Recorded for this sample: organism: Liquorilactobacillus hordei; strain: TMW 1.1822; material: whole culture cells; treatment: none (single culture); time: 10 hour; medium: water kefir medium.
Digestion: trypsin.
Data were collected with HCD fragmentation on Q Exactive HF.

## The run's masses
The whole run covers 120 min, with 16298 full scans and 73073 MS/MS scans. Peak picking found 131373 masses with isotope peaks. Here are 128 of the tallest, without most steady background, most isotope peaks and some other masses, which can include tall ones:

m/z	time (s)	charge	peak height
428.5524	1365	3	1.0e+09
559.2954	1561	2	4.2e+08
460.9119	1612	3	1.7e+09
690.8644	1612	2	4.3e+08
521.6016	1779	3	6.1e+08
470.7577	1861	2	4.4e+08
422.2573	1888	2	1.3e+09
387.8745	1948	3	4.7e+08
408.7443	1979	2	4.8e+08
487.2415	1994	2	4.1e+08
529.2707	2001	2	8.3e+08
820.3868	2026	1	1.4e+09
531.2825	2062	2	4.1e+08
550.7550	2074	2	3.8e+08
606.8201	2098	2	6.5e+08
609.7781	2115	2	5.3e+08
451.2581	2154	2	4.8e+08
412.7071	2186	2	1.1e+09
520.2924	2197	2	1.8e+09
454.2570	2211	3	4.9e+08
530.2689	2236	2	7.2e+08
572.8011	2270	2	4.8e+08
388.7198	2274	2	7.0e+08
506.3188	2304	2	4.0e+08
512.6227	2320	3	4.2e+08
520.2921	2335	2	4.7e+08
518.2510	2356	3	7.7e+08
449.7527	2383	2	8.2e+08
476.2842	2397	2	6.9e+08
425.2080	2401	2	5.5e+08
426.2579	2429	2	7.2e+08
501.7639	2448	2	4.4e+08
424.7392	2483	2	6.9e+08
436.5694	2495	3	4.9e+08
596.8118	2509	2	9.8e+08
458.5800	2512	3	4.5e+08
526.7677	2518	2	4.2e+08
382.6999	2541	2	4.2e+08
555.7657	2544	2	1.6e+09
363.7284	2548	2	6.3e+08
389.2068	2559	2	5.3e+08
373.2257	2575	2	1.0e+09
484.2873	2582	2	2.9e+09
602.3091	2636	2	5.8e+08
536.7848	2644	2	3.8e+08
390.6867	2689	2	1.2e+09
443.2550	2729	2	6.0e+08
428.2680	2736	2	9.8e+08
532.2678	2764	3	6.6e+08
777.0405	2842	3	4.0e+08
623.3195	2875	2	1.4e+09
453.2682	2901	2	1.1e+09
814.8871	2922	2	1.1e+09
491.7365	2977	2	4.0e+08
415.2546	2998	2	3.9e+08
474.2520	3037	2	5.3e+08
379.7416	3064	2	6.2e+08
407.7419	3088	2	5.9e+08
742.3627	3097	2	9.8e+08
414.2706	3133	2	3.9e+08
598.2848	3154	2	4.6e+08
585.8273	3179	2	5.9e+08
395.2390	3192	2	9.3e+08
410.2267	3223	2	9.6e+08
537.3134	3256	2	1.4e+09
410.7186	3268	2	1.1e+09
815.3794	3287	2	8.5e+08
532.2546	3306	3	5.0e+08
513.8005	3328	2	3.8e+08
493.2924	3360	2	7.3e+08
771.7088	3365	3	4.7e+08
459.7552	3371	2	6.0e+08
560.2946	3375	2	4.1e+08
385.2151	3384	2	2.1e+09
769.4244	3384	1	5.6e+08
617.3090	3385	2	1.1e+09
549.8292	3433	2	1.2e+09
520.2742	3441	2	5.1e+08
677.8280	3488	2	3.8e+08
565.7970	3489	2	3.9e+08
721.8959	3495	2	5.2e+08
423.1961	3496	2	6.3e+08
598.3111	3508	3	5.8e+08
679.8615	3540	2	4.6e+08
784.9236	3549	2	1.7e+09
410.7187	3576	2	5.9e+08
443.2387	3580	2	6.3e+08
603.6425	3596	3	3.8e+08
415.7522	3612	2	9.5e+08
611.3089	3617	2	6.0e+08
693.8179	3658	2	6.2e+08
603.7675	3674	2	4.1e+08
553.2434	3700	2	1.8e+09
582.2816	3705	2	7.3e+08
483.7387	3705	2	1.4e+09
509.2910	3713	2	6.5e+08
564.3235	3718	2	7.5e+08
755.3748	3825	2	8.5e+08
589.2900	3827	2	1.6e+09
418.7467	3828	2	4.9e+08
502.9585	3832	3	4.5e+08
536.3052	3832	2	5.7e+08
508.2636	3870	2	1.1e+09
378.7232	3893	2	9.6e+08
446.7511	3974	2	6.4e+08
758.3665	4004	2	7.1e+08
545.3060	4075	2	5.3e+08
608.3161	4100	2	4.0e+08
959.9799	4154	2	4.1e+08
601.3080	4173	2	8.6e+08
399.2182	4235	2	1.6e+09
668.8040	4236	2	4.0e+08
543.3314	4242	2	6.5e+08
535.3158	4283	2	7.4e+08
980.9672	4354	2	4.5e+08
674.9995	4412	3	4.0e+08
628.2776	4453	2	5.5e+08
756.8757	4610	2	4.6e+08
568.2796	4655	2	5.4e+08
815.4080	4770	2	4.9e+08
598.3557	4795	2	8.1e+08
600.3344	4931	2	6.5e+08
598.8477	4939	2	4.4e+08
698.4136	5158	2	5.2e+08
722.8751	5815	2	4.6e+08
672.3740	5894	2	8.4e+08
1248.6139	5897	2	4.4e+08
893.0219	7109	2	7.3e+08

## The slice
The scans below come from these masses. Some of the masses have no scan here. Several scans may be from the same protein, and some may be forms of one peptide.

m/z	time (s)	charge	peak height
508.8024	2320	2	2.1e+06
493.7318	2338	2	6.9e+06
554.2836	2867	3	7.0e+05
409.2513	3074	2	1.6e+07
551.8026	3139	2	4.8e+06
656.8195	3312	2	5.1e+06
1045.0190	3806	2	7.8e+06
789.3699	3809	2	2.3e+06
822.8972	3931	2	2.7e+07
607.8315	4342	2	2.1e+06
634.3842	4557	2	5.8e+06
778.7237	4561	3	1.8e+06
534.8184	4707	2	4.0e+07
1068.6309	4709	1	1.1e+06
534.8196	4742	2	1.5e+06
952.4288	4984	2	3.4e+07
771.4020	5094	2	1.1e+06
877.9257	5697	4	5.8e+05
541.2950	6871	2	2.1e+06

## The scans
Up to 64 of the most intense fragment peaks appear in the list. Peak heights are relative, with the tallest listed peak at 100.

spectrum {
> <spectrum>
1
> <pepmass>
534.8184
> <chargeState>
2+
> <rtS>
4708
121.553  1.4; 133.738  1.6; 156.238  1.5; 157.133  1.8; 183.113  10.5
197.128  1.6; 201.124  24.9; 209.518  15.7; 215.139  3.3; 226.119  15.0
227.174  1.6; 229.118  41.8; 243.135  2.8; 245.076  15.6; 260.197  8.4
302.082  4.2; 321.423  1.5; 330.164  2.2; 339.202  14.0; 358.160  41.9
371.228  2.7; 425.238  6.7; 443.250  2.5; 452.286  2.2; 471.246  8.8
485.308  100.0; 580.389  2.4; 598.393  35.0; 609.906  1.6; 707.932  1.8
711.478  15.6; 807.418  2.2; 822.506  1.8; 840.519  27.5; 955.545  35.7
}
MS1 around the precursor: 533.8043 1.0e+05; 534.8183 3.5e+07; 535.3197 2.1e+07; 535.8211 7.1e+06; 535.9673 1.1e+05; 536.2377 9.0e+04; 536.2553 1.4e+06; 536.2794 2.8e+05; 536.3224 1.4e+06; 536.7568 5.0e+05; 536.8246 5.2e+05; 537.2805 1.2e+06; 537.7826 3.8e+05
Fragment ions:
  260.20 y2 +IK
  485.31 y4 +PQ
  598.39 y5 +L
  711.48 y6 +I
  840.52 y7 +E
  955.55 y8 +D
  229.12 b2 +ID
  358.16 b3 +E
  471.25 b4 +I
  371.23 y3-NH3
  822.51 y7-H2O
  201.12 a2
  330.16 a3
  443.25 a4
  215.14 internal EI-CO
  226.12 internal PQ
  227.17 internal IL
  243.14 internal EI
  245.08 internal DE
  339.20 internal LPQ
  452.29 internal ILPQ
ID: IDEILPQIK, 0.99

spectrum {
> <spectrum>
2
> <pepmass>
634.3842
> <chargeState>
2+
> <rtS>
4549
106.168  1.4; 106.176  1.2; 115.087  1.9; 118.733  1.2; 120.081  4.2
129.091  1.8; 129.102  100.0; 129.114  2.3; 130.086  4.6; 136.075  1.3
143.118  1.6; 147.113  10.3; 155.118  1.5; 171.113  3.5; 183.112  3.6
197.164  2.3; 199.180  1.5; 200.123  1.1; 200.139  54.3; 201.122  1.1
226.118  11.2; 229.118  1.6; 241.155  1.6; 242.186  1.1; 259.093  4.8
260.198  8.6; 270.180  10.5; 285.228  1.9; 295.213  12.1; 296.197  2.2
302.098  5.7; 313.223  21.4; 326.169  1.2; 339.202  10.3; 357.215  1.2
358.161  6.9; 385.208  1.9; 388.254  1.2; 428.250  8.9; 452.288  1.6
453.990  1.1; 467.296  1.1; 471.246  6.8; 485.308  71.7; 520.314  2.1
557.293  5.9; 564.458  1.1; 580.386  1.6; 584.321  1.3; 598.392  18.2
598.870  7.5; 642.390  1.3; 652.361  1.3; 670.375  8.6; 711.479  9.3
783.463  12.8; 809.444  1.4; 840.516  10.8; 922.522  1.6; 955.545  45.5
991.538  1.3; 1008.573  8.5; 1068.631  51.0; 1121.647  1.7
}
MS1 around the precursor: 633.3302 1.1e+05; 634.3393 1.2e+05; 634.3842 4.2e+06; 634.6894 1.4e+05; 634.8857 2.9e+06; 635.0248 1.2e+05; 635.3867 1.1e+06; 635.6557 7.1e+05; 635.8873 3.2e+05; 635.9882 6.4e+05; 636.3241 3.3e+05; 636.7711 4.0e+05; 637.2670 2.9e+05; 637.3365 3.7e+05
Against scan 1, the neutral mass is about 199.13 Da heavier. The peaks in common include that scan's y2, y4, y5, y6, y7 and y8. Shifted by that mass: scan 1's b2 to 428.25 (b4 here), b3 to 557.29 (b5 here), b4 to 670.38 (b6 here).
Fragment ions:
  147.11 y1 +K
  260.20 y2 +I
  388.25 y3 +Q
  485.31 y4 +P
  598.39 y5 +L
  711.48 y6 +I
  840.52 y7 +E
  955.55 y8 +D
  1068.63 y9 +I
  598.87 y10++ +K
  200.14 b2 +AK
  313.22 b3 +I
  428.25 b4 +D
  557.29 b5 +E
  670.38 b6 +I
  783.46 b7 +L
  1008.57 b9 +PQ
  1121.65 b10 +I
  129.10 y1-H2O
  130.09 y1-NH3
  242.19 y2-H2O
  467.30 y4-H2O
  183.11 b2-NH3
  295.21 b3-H2O
  296.20 b3-NH3
  652.36 b6-H2O
  991.54 b9-NH3
  285.23 a3
  201.12 internal ID-CO
  226.12 internal PQ
  229.12 internal ID
  339.20 internal LPQ
  357.22 internal KID
  358.16 internal IDE
  452.29 internal ILPQ
  471.25 internal IDEI
ID: AKIDEILPQIK, 0.99

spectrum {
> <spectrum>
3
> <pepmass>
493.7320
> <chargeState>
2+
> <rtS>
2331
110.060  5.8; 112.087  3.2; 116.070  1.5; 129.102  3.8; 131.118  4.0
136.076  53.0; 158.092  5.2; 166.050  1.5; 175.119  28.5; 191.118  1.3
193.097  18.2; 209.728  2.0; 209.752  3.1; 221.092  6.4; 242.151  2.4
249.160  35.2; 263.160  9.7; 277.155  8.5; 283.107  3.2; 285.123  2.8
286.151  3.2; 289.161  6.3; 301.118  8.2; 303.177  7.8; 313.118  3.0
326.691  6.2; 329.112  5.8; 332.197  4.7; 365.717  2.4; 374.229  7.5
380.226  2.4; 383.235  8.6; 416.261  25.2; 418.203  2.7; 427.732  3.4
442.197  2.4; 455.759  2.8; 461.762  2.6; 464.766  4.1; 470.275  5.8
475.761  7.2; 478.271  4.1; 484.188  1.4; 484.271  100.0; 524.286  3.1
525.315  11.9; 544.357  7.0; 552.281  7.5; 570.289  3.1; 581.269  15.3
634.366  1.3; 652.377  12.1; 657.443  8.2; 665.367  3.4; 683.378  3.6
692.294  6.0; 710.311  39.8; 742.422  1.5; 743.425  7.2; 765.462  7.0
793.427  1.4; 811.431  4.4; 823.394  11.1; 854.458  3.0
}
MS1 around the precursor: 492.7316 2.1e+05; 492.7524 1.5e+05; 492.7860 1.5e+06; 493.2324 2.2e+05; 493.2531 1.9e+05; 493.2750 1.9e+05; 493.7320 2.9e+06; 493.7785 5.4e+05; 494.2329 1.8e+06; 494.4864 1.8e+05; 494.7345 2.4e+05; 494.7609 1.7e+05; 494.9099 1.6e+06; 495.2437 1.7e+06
Fragment ions:
  175.12 y1 +R
  289.16 y2 +N
  418.20 y3 +E
  581.27 y4 +Y
  710.31 y5 +E
  823.39 y6 +L
  277.16 b2 +YL
  158.09 y1-NH3
  692.29 y5-H2O
  249.16 a2
  112.09 imm R-NH3
  136.08 imm Y
ID: YLEYENR, 0.99

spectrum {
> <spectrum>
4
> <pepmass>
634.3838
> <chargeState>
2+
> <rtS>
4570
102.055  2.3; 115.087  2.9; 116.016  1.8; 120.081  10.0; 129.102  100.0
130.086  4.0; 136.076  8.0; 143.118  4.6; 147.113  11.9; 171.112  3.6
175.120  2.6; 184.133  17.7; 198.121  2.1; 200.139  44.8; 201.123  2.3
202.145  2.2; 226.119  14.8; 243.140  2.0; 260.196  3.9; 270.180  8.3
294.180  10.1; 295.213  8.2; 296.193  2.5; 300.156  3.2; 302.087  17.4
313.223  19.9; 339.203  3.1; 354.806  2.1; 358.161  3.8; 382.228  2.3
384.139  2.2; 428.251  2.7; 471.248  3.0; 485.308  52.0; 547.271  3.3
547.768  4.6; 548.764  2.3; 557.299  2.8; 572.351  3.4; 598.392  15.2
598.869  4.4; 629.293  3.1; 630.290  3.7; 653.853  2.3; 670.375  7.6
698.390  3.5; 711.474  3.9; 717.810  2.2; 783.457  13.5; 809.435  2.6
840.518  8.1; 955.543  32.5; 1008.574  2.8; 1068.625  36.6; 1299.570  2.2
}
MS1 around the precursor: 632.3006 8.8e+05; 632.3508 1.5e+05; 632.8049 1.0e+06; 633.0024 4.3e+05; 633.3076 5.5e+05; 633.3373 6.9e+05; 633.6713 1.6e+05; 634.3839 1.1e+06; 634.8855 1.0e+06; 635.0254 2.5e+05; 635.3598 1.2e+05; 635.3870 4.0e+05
The same precursor as scan 2 and at about the same time. Shared peaks include scan 2's y2, y4, y5, y6, y7, y8, y9 and y10++.
Fragment ions:
  147.11 y1 +K
  260.20 y2 +I
  485.31 y4 +PQ
  598.39 y5 +L
  711.47 y6 +I
  840.52 y7 +E
  955.54 y8 +D
  1068.63 y9 +I
  598.87 y10++ +K
  200.14 b2 +AK
  313.22 b3 +I
  428.25 b4 +D
  557.30 b5 +E
  670.38 b6 +I
  783.46 b7 +L
  1008.57 b9 +PQ
  129.10 y1-H2O
  130.09 y1-NH3
  295.21 b3-H2O
  296.19 b3-NH3
  226.12 internal PQ
  339.20 internal LPQ
  358.16 internal IDE
  102.06 imm E
ID: AKIDEILPQIK, 0.99

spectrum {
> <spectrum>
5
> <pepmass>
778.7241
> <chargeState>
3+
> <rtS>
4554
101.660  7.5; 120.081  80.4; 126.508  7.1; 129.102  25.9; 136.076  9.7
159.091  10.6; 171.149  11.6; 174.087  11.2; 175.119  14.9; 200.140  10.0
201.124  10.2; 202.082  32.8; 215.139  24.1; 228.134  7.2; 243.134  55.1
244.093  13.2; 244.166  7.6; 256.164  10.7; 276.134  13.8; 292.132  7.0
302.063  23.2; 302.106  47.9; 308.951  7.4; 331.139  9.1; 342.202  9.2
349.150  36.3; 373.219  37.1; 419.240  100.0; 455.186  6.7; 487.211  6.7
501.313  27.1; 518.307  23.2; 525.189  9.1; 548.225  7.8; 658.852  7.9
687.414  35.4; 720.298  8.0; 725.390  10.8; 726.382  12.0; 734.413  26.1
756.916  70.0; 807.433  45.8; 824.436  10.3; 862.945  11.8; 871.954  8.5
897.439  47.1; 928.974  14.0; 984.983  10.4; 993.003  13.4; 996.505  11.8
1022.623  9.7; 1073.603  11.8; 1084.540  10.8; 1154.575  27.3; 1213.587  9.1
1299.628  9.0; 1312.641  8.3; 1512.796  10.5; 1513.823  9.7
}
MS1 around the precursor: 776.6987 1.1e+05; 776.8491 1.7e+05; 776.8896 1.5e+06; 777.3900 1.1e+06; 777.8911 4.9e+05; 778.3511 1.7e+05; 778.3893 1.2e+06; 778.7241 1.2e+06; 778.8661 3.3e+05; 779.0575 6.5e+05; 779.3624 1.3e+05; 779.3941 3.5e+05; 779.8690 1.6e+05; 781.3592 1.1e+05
Fragment ions:
  175.12 y1 +R
  373.22 y3 +PT
  501.31 y4 +K
  687.41 y6 +SV
  1073.60 y9 +SWI
  658.85 y11++ +QD
  1512.80 y13 +PV
  756.92 y13++
  807.43 y14++ +T
  871.95 y15++ +E
  928.97 y16++ +N
  993.00 y17++ +Q
  202.08 b2 +NS
  349.15 b3 +F
  720.30 b6 +QNE
  862.95 y15-H2O++
  331.14 b3-H2O
  174.09 a2
  200.14 internal VQ-CO
  201.12 internal IS
  228.13 internal VQ
  244.09 internal NE
  276.13 internal FQ
  120.08 imm F
  159.09 imm W
ID: NSFQNETPVQDSWISVKPTR at M+1, 0.99

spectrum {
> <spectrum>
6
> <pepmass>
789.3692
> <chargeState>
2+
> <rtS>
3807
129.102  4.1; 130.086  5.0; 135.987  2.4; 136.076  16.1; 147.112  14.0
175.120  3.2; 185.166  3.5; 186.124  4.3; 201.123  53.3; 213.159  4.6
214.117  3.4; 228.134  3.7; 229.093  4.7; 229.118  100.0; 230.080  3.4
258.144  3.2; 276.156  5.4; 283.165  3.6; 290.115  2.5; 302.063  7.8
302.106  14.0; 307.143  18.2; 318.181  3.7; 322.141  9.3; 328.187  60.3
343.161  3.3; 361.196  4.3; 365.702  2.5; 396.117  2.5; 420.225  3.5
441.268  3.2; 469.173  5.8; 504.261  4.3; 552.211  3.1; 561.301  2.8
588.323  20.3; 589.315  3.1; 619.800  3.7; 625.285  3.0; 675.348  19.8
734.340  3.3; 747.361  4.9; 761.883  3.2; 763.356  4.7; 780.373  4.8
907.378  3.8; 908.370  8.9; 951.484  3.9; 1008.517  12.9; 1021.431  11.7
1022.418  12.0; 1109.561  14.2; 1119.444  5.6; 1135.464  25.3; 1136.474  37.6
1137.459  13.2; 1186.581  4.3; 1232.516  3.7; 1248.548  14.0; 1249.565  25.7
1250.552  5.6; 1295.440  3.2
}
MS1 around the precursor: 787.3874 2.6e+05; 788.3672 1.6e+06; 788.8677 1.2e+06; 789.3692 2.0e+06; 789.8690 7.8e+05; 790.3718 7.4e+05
Fragment ions:
  147.11 y1 +K
  276.16 y2 +E
  504.26 y4 +DL
  747.36 y6 +EN
  907.38 y7 +C[+57.0215]
  1021.43 y8 +N
  1135.46 y9 +N
  1248.55 y10 +I
  229.12 b2 +DL
  328.19 b3 +V
  441.27 b4 +I
  129.10 y1-H2O
  130.09 y1-NH3
  258.14 y2-H2O
  201.12 a2
  185.17 internal LV-CO
  213.16 internal LV
  228.13 internal IN
  229.09 internal NN
  343.16 internal NDL
  1136.47 y9 13C
ID: DLVINNC[+57.0215]ENDLEK at M+2, 0.99

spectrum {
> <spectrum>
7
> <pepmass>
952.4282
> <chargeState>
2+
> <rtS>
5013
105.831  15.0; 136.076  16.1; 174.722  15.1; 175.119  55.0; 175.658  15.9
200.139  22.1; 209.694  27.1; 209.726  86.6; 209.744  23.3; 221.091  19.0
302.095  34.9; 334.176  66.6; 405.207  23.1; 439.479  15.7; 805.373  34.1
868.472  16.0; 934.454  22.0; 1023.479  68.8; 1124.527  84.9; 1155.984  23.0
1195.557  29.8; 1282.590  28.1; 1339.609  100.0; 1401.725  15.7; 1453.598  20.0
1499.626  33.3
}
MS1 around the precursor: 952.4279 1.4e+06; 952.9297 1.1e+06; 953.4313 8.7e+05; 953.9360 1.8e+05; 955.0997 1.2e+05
Fragment ions:
  175.12 y1 +R
  805.37 y7
  1023.48 y9 +AF
  1124.53 y10 +T
  1195.56 y11 +A
  1282.59 y12 +S
  1339.61 y13 +G
  221.09 b2 +YG
  334.18 b3 +L
  136.08 imm Y
ID: YGLAC[+57.0215]GSATAFSEDLADR, 0.99

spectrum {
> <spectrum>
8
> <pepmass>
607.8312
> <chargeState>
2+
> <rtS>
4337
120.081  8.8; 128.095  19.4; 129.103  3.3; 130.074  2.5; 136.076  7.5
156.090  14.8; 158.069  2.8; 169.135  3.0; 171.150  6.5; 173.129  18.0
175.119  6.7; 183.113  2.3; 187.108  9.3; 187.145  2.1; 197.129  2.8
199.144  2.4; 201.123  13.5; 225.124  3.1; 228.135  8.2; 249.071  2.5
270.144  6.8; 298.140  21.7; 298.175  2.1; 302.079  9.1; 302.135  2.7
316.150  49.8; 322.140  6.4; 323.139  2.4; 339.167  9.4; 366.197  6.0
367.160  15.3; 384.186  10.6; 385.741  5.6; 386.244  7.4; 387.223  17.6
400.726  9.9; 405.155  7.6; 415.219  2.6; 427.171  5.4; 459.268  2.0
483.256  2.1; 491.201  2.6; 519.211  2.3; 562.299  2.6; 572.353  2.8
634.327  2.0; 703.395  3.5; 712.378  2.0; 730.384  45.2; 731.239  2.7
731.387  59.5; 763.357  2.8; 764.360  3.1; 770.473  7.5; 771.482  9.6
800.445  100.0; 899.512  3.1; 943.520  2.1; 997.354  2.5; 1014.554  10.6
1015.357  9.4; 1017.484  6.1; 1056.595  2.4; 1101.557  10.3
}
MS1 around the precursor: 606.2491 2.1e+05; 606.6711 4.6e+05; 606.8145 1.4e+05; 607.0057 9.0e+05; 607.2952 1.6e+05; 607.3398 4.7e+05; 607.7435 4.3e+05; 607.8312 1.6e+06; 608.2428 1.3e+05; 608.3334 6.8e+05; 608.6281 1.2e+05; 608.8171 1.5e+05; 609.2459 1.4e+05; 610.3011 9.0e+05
Fragment ions:
  175.12 y1 +R
  459.27 y4 +QGV
  572.35 y5 +I
  703.40 y6 +M
  800.45 y7 +P
  400.73 y7++
  899.51 y8 +V
  201.12 b2 +IS
  316.15 b3 +D
  415.22 b4 +V
  183.11 b2-H2O
  298.14 b3-H2O
  173.13 a2
  387.22 a4
  169.14 internal VP-CO
  197.13 internal VP
  302.14 internal SDV
ID: ISDVPMIQGVR, 0.99

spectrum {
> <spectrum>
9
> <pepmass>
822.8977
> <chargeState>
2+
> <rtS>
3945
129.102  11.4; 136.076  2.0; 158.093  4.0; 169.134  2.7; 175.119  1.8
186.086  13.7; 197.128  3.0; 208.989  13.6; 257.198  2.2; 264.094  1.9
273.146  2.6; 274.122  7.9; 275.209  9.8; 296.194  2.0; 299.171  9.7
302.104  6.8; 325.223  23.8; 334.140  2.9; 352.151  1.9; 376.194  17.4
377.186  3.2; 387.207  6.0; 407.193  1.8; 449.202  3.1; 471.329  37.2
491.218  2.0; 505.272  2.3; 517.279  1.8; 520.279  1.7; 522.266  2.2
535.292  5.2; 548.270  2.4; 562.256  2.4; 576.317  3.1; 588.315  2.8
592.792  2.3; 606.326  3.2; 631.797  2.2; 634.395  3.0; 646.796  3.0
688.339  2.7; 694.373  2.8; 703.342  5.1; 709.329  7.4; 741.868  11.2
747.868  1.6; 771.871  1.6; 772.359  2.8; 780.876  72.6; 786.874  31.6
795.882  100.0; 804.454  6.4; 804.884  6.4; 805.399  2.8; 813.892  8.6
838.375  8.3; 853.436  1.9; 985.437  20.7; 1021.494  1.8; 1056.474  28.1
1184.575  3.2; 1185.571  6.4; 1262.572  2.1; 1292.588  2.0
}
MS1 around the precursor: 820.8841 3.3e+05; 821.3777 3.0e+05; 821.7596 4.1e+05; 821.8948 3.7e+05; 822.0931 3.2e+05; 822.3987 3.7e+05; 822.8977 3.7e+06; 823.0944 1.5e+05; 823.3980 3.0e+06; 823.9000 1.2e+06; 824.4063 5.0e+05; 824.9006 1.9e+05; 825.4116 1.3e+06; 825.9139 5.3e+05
Fragment ions: -
ID: unassigned

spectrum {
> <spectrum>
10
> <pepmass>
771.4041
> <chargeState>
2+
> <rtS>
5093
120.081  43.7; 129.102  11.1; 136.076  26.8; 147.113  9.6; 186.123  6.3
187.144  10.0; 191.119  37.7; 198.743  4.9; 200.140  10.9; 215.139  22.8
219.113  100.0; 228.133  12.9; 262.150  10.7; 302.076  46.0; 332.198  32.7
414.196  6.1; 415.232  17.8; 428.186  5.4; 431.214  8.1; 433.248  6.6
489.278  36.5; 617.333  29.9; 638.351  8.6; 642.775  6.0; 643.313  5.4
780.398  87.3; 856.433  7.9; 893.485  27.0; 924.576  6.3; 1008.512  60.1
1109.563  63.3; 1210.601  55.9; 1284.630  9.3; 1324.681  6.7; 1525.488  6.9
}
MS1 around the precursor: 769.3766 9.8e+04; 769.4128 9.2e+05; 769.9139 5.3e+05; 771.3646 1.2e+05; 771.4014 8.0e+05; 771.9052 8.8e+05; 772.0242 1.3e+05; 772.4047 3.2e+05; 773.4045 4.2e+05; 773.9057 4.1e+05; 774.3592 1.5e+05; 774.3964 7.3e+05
Fragment ions:
  262.15 y2 +SR
  489.28 y5 +GGI
  617.33 y6 +Q
  780.40 y7 +Y
  893.49 y8 +I
  1008.51 y9 +D
  1109.56 y10 +T
  1210.60 y11 +T
  219.11 b2 +FA
  332.20 b3 +L
  433.25 b4 +T
  415.23 b4-H2O
  191.12 a2
  187.14 internal LT-CO
  215.14 internal LT
  228.13 internal GGI
  431.21 internal LTTD
  120.08 imm F
  136.08 imm Y
ID: FALTTDIYQGGISR, 0.99

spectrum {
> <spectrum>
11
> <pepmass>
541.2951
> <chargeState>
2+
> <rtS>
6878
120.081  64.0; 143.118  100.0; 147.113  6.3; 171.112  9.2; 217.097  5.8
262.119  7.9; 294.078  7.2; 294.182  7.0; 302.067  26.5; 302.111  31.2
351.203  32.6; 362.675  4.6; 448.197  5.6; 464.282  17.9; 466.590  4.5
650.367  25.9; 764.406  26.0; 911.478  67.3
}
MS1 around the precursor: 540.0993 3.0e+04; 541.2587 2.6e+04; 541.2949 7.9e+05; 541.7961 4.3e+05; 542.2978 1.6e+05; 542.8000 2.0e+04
Fragment ions:
  147.11 y1 +K
  294.18 y2 +F
  351.20 y3 +G
  464.28 y4 +I
  650.37 y5 +W
  764.41 y6 +N
  911.48 y7 +F
  171.11 b2 +GI
  143.12 a2
  262.12 internal FN
  448.20 internal FNW
  120.08 imm F
ID: GIFNWIGFK, 0.99

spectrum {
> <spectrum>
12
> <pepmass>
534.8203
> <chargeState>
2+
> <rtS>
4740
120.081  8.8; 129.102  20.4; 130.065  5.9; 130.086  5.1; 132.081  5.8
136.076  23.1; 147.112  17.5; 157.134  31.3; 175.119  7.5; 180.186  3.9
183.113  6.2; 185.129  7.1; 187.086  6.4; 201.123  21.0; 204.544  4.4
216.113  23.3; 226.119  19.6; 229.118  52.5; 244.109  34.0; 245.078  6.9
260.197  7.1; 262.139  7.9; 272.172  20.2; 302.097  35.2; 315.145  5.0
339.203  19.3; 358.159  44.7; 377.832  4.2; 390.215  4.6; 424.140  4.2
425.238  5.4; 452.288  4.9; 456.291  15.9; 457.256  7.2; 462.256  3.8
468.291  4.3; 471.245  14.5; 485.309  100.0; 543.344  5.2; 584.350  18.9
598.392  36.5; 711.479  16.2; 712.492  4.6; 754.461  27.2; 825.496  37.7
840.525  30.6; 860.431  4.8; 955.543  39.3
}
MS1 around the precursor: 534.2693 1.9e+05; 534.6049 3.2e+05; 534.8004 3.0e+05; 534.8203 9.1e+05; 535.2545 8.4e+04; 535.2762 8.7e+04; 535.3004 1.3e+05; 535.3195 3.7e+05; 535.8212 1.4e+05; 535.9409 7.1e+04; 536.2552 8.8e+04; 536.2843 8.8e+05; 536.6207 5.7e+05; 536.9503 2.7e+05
Same precursor as scan 1. Shared peaks include that scan's b3, b4, y2, y4, y5, y6, y7 and y8.
Fragment ions:
  147.11 y1 +K
  260.20 y2 +I
  485.31 y4 +PQ
  598.39 y5 +L
  711.48 y6 +I
  840.53 y7 +E
  955.54 y8 +D
  229.12 b2 +ID
  358.16 b3 +E
  471.25 b4 +I
  129.10 y1-H2O
  130.09 y1-NH3
  201.12 a2
  226.12 internal PQ
  245.08 internal DE
  339.20 internal LPQ
  452.29 internal ILPQ
ID: IDEILPQIK, 0.99

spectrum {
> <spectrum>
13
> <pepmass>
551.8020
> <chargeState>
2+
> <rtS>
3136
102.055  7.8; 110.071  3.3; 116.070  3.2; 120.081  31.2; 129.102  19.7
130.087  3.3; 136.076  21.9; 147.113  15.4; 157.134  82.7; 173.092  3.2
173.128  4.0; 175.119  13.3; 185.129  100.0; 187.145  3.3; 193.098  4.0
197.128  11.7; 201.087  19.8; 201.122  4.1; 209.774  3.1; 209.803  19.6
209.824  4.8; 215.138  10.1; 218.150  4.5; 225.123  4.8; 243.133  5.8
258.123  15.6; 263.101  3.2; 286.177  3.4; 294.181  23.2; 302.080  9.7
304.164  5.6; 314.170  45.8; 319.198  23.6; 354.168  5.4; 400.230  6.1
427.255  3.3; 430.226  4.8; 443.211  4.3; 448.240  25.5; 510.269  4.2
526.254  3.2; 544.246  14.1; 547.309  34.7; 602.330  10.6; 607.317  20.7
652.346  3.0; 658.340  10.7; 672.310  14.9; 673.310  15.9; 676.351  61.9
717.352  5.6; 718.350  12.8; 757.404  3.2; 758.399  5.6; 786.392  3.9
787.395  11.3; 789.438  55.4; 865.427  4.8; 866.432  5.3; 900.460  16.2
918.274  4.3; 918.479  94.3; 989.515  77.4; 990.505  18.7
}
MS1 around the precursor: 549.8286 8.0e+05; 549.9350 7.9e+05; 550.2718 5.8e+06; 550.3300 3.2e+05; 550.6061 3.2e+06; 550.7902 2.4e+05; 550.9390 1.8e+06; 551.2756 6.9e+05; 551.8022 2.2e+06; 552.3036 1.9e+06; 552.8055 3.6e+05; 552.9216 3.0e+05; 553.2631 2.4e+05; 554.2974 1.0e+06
Fragment ions:
  147.11 y1 +K
  218.15 y2 +A
  319.20 y3 +T
  448.24 y4 +E
  547.31 y5 +V
  676.35 y6 +E
  789.44 y7 +I
  918.48 y8 +E
  989.52 y9 +A
  185.13 b2 +IA
  314.17 b3 +E
  427.26 b4 +I
  129.10 y1-H2O
  130.09 y1-NH3
  201.12 y2-NH3
  430.23 y4-H2O
  658.34 y6-H2O
  900.46 y8-H2O
  157.13 a2
  286.18 a3
  173.09 internal TA
  201.09 internal AE
  215.14 internal EI-CO
  225.12 internal EI-H2O
  243.13 internal EI
  443.21 internal AEIE
  102.06 imm E
ID: IAEIEVETAK, 0.99

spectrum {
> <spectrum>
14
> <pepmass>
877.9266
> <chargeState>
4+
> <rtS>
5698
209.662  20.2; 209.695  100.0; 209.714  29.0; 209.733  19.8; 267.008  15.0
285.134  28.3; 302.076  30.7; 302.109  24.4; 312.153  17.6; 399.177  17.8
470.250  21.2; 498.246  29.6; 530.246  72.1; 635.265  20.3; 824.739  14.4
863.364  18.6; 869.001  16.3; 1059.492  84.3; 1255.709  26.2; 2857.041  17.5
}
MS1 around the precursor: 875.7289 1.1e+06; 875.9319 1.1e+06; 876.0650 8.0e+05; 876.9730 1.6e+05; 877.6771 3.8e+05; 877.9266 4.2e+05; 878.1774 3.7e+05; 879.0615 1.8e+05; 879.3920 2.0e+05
Fragment ions: -
ID: unidentified

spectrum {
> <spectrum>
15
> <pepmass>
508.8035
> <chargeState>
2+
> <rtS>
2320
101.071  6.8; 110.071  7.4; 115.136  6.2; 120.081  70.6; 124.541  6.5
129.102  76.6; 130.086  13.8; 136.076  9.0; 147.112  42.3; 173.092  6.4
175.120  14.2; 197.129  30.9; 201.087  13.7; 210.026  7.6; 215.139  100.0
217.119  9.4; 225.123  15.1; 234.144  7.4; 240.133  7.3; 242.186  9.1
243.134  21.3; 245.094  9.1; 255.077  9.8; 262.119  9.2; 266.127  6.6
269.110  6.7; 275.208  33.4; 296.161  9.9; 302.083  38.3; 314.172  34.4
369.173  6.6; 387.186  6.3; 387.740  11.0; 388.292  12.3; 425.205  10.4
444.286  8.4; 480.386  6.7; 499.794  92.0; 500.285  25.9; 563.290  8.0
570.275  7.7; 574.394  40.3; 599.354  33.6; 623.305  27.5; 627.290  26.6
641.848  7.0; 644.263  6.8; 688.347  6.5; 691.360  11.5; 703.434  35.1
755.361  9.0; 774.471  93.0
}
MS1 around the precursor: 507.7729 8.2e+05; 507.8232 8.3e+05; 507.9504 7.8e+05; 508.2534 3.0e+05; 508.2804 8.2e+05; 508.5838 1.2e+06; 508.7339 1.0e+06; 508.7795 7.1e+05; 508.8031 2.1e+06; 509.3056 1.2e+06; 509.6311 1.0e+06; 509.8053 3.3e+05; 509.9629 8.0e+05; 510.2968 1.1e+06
Fragment ions:
  147.11 y1 +K
  275.21 y2 +K
  388.29 y3 +I
  574.39 y5 +SV
  703.43 y6 +E
  774.47 y7 +A
  387.74 y7++
  444.29 y8++ +L
  243.13 b2 +EL
  314.17 b3 +A
  129.10 y1-H2O
  130.09 y1-NH3
  225.12 b2-H2O
  296.16 b3-H2O
  425.21 b4-H2O
  215.14 a2
  499.79 precursor-H2O++
  500.29 precursor-NH3++
  173.09 internal AE-CO
  201.09 internal AE
  242.19 internal IK
  387.19 internal AESV
ID: ELAESVIKK, 0.99

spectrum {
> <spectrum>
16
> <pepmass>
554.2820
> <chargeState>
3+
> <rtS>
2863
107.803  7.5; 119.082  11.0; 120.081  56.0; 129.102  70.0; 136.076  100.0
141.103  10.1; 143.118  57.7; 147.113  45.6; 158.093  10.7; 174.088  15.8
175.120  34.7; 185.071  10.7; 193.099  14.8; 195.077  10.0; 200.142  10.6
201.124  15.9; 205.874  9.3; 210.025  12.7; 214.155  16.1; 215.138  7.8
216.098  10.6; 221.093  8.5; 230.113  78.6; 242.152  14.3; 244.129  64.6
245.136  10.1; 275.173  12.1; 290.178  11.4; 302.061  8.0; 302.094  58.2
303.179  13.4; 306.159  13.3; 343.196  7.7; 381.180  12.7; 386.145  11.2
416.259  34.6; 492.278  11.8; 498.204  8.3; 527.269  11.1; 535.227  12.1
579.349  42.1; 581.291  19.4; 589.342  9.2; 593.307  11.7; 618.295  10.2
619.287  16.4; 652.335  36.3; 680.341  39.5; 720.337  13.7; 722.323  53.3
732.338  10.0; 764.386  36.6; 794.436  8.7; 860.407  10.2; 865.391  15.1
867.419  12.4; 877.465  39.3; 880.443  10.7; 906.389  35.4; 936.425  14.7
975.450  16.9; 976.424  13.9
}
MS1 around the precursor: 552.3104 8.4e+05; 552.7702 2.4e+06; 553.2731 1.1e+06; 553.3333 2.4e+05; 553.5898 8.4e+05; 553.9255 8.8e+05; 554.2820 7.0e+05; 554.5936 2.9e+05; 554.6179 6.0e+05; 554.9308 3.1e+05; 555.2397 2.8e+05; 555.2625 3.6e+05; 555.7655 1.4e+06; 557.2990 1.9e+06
Fragment ions:
  147.11 y1 +K
  381.18 y3 +SM[+15.9949]
  581.29 y5 +TV
  652.34 y6 +A
  867.42 y8 +SQ
  593.31 b6
  680.34 b7 +S
  880.44 b9 +IS
  129.10 y1-H2O
  143.12 a2
ID: IGDHAVSISQATVSM[+15.9949]K at M+1, 0.99

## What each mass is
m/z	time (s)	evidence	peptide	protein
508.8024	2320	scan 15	ELAESVIKK	Phosphate-specific transport system accessory protein PhoU (A0A3Q8CLG6)
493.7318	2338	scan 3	YLEYENR	Glycosyltransferase (A0A3Q8CK70)
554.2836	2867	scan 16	IGDHAVSISQATVSM[+15.9949]K at M+1	Phosphate-specific transport system accessory protein PhoU (A0A3Q8CLG6)
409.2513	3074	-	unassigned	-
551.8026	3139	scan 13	IAEIEVETAK	Phosphate-specific transport system accessory protein PhoU (A0A3Q8CLG6)
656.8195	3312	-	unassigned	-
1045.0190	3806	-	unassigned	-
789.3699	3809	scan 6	DLVINNC[+57.0215]ENDLEK at M+2	Phosphate-specific transport system accessory protein PhoU (A0A3Q8CLG6)
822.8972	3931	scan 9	unassigned	-
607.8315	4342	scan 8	ISDVPMIQGVR	Glycosyltransferase (A0A3Q8CK70)
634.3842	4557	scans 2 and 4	AKIDEILPQIK	Tagatose-6-phosphate kinase (A0A3Q8CAS1)
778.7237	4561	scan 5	NSFQNETPVQDSWISVKPTR at M+1	PepSY domain-containing protein (A0A3S6QQ59)
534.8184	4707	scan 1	IDEILPQIK	Tagatose-6-phosphate kinase (A0A3Q8CAS1)
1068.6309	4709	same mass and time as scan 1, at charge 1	IDEILPQIK	Tagatose-6-phosphate kinase (A0A3Q8CAS1)
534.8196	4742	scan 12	IDEILPQIK	Tagatose-6-phosphate kinase (A0A3Q8CAS1)
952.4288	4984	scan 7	YGLAC[+57.0215]GSATAFSEDLADR	Tagatose-6-phosphate kinase (A0A3Q8CAS1)
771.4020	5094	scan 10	FALTTDIYQGGISR	PepSY domain-containing protein (A0A3S6QQ59)
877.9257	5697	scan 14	unassigned	-
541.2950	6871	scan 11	GIFNWIGFK	Glycosyltransferase (A0A3Q8CK70)

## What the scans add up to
- Scans 1, 2, 4, 7 and 12: 3 peptides of Tagatose-6-phosphate kinase (BSQ49_00325, A0A3Q8CAS1, Liquorilactobacillus hordei). These scans cover residues 271-299 of its 305 residues.
- Scans 3, 8 and 11: 3 peptides of Glycosyltransferase (BSQ49_05265, A0A3Q8CK70, Liquorilactobacillus hordei). These scans cover residues 149-159, 184-192 and 195-201 of its 310 residues.
- Scans 5 and 10: 2 peptides of PepSY domain-containing protein (BSQ49_07960, A0A3S6QQ59, Liquorilactobacillus hordei). These scans cover residues 46-65 and 69-82 of its 110 residues.
- Scans 6, 13, 15 and 16: 4 peptides of Phosphate-specific transport system accessory protein PhoU (BSQ49_03060, A0A3Q8CLG6, Liquorilactobacillus hordei). These scans cover residues 40-61, 93-108 and 113-122 of its 223 residues.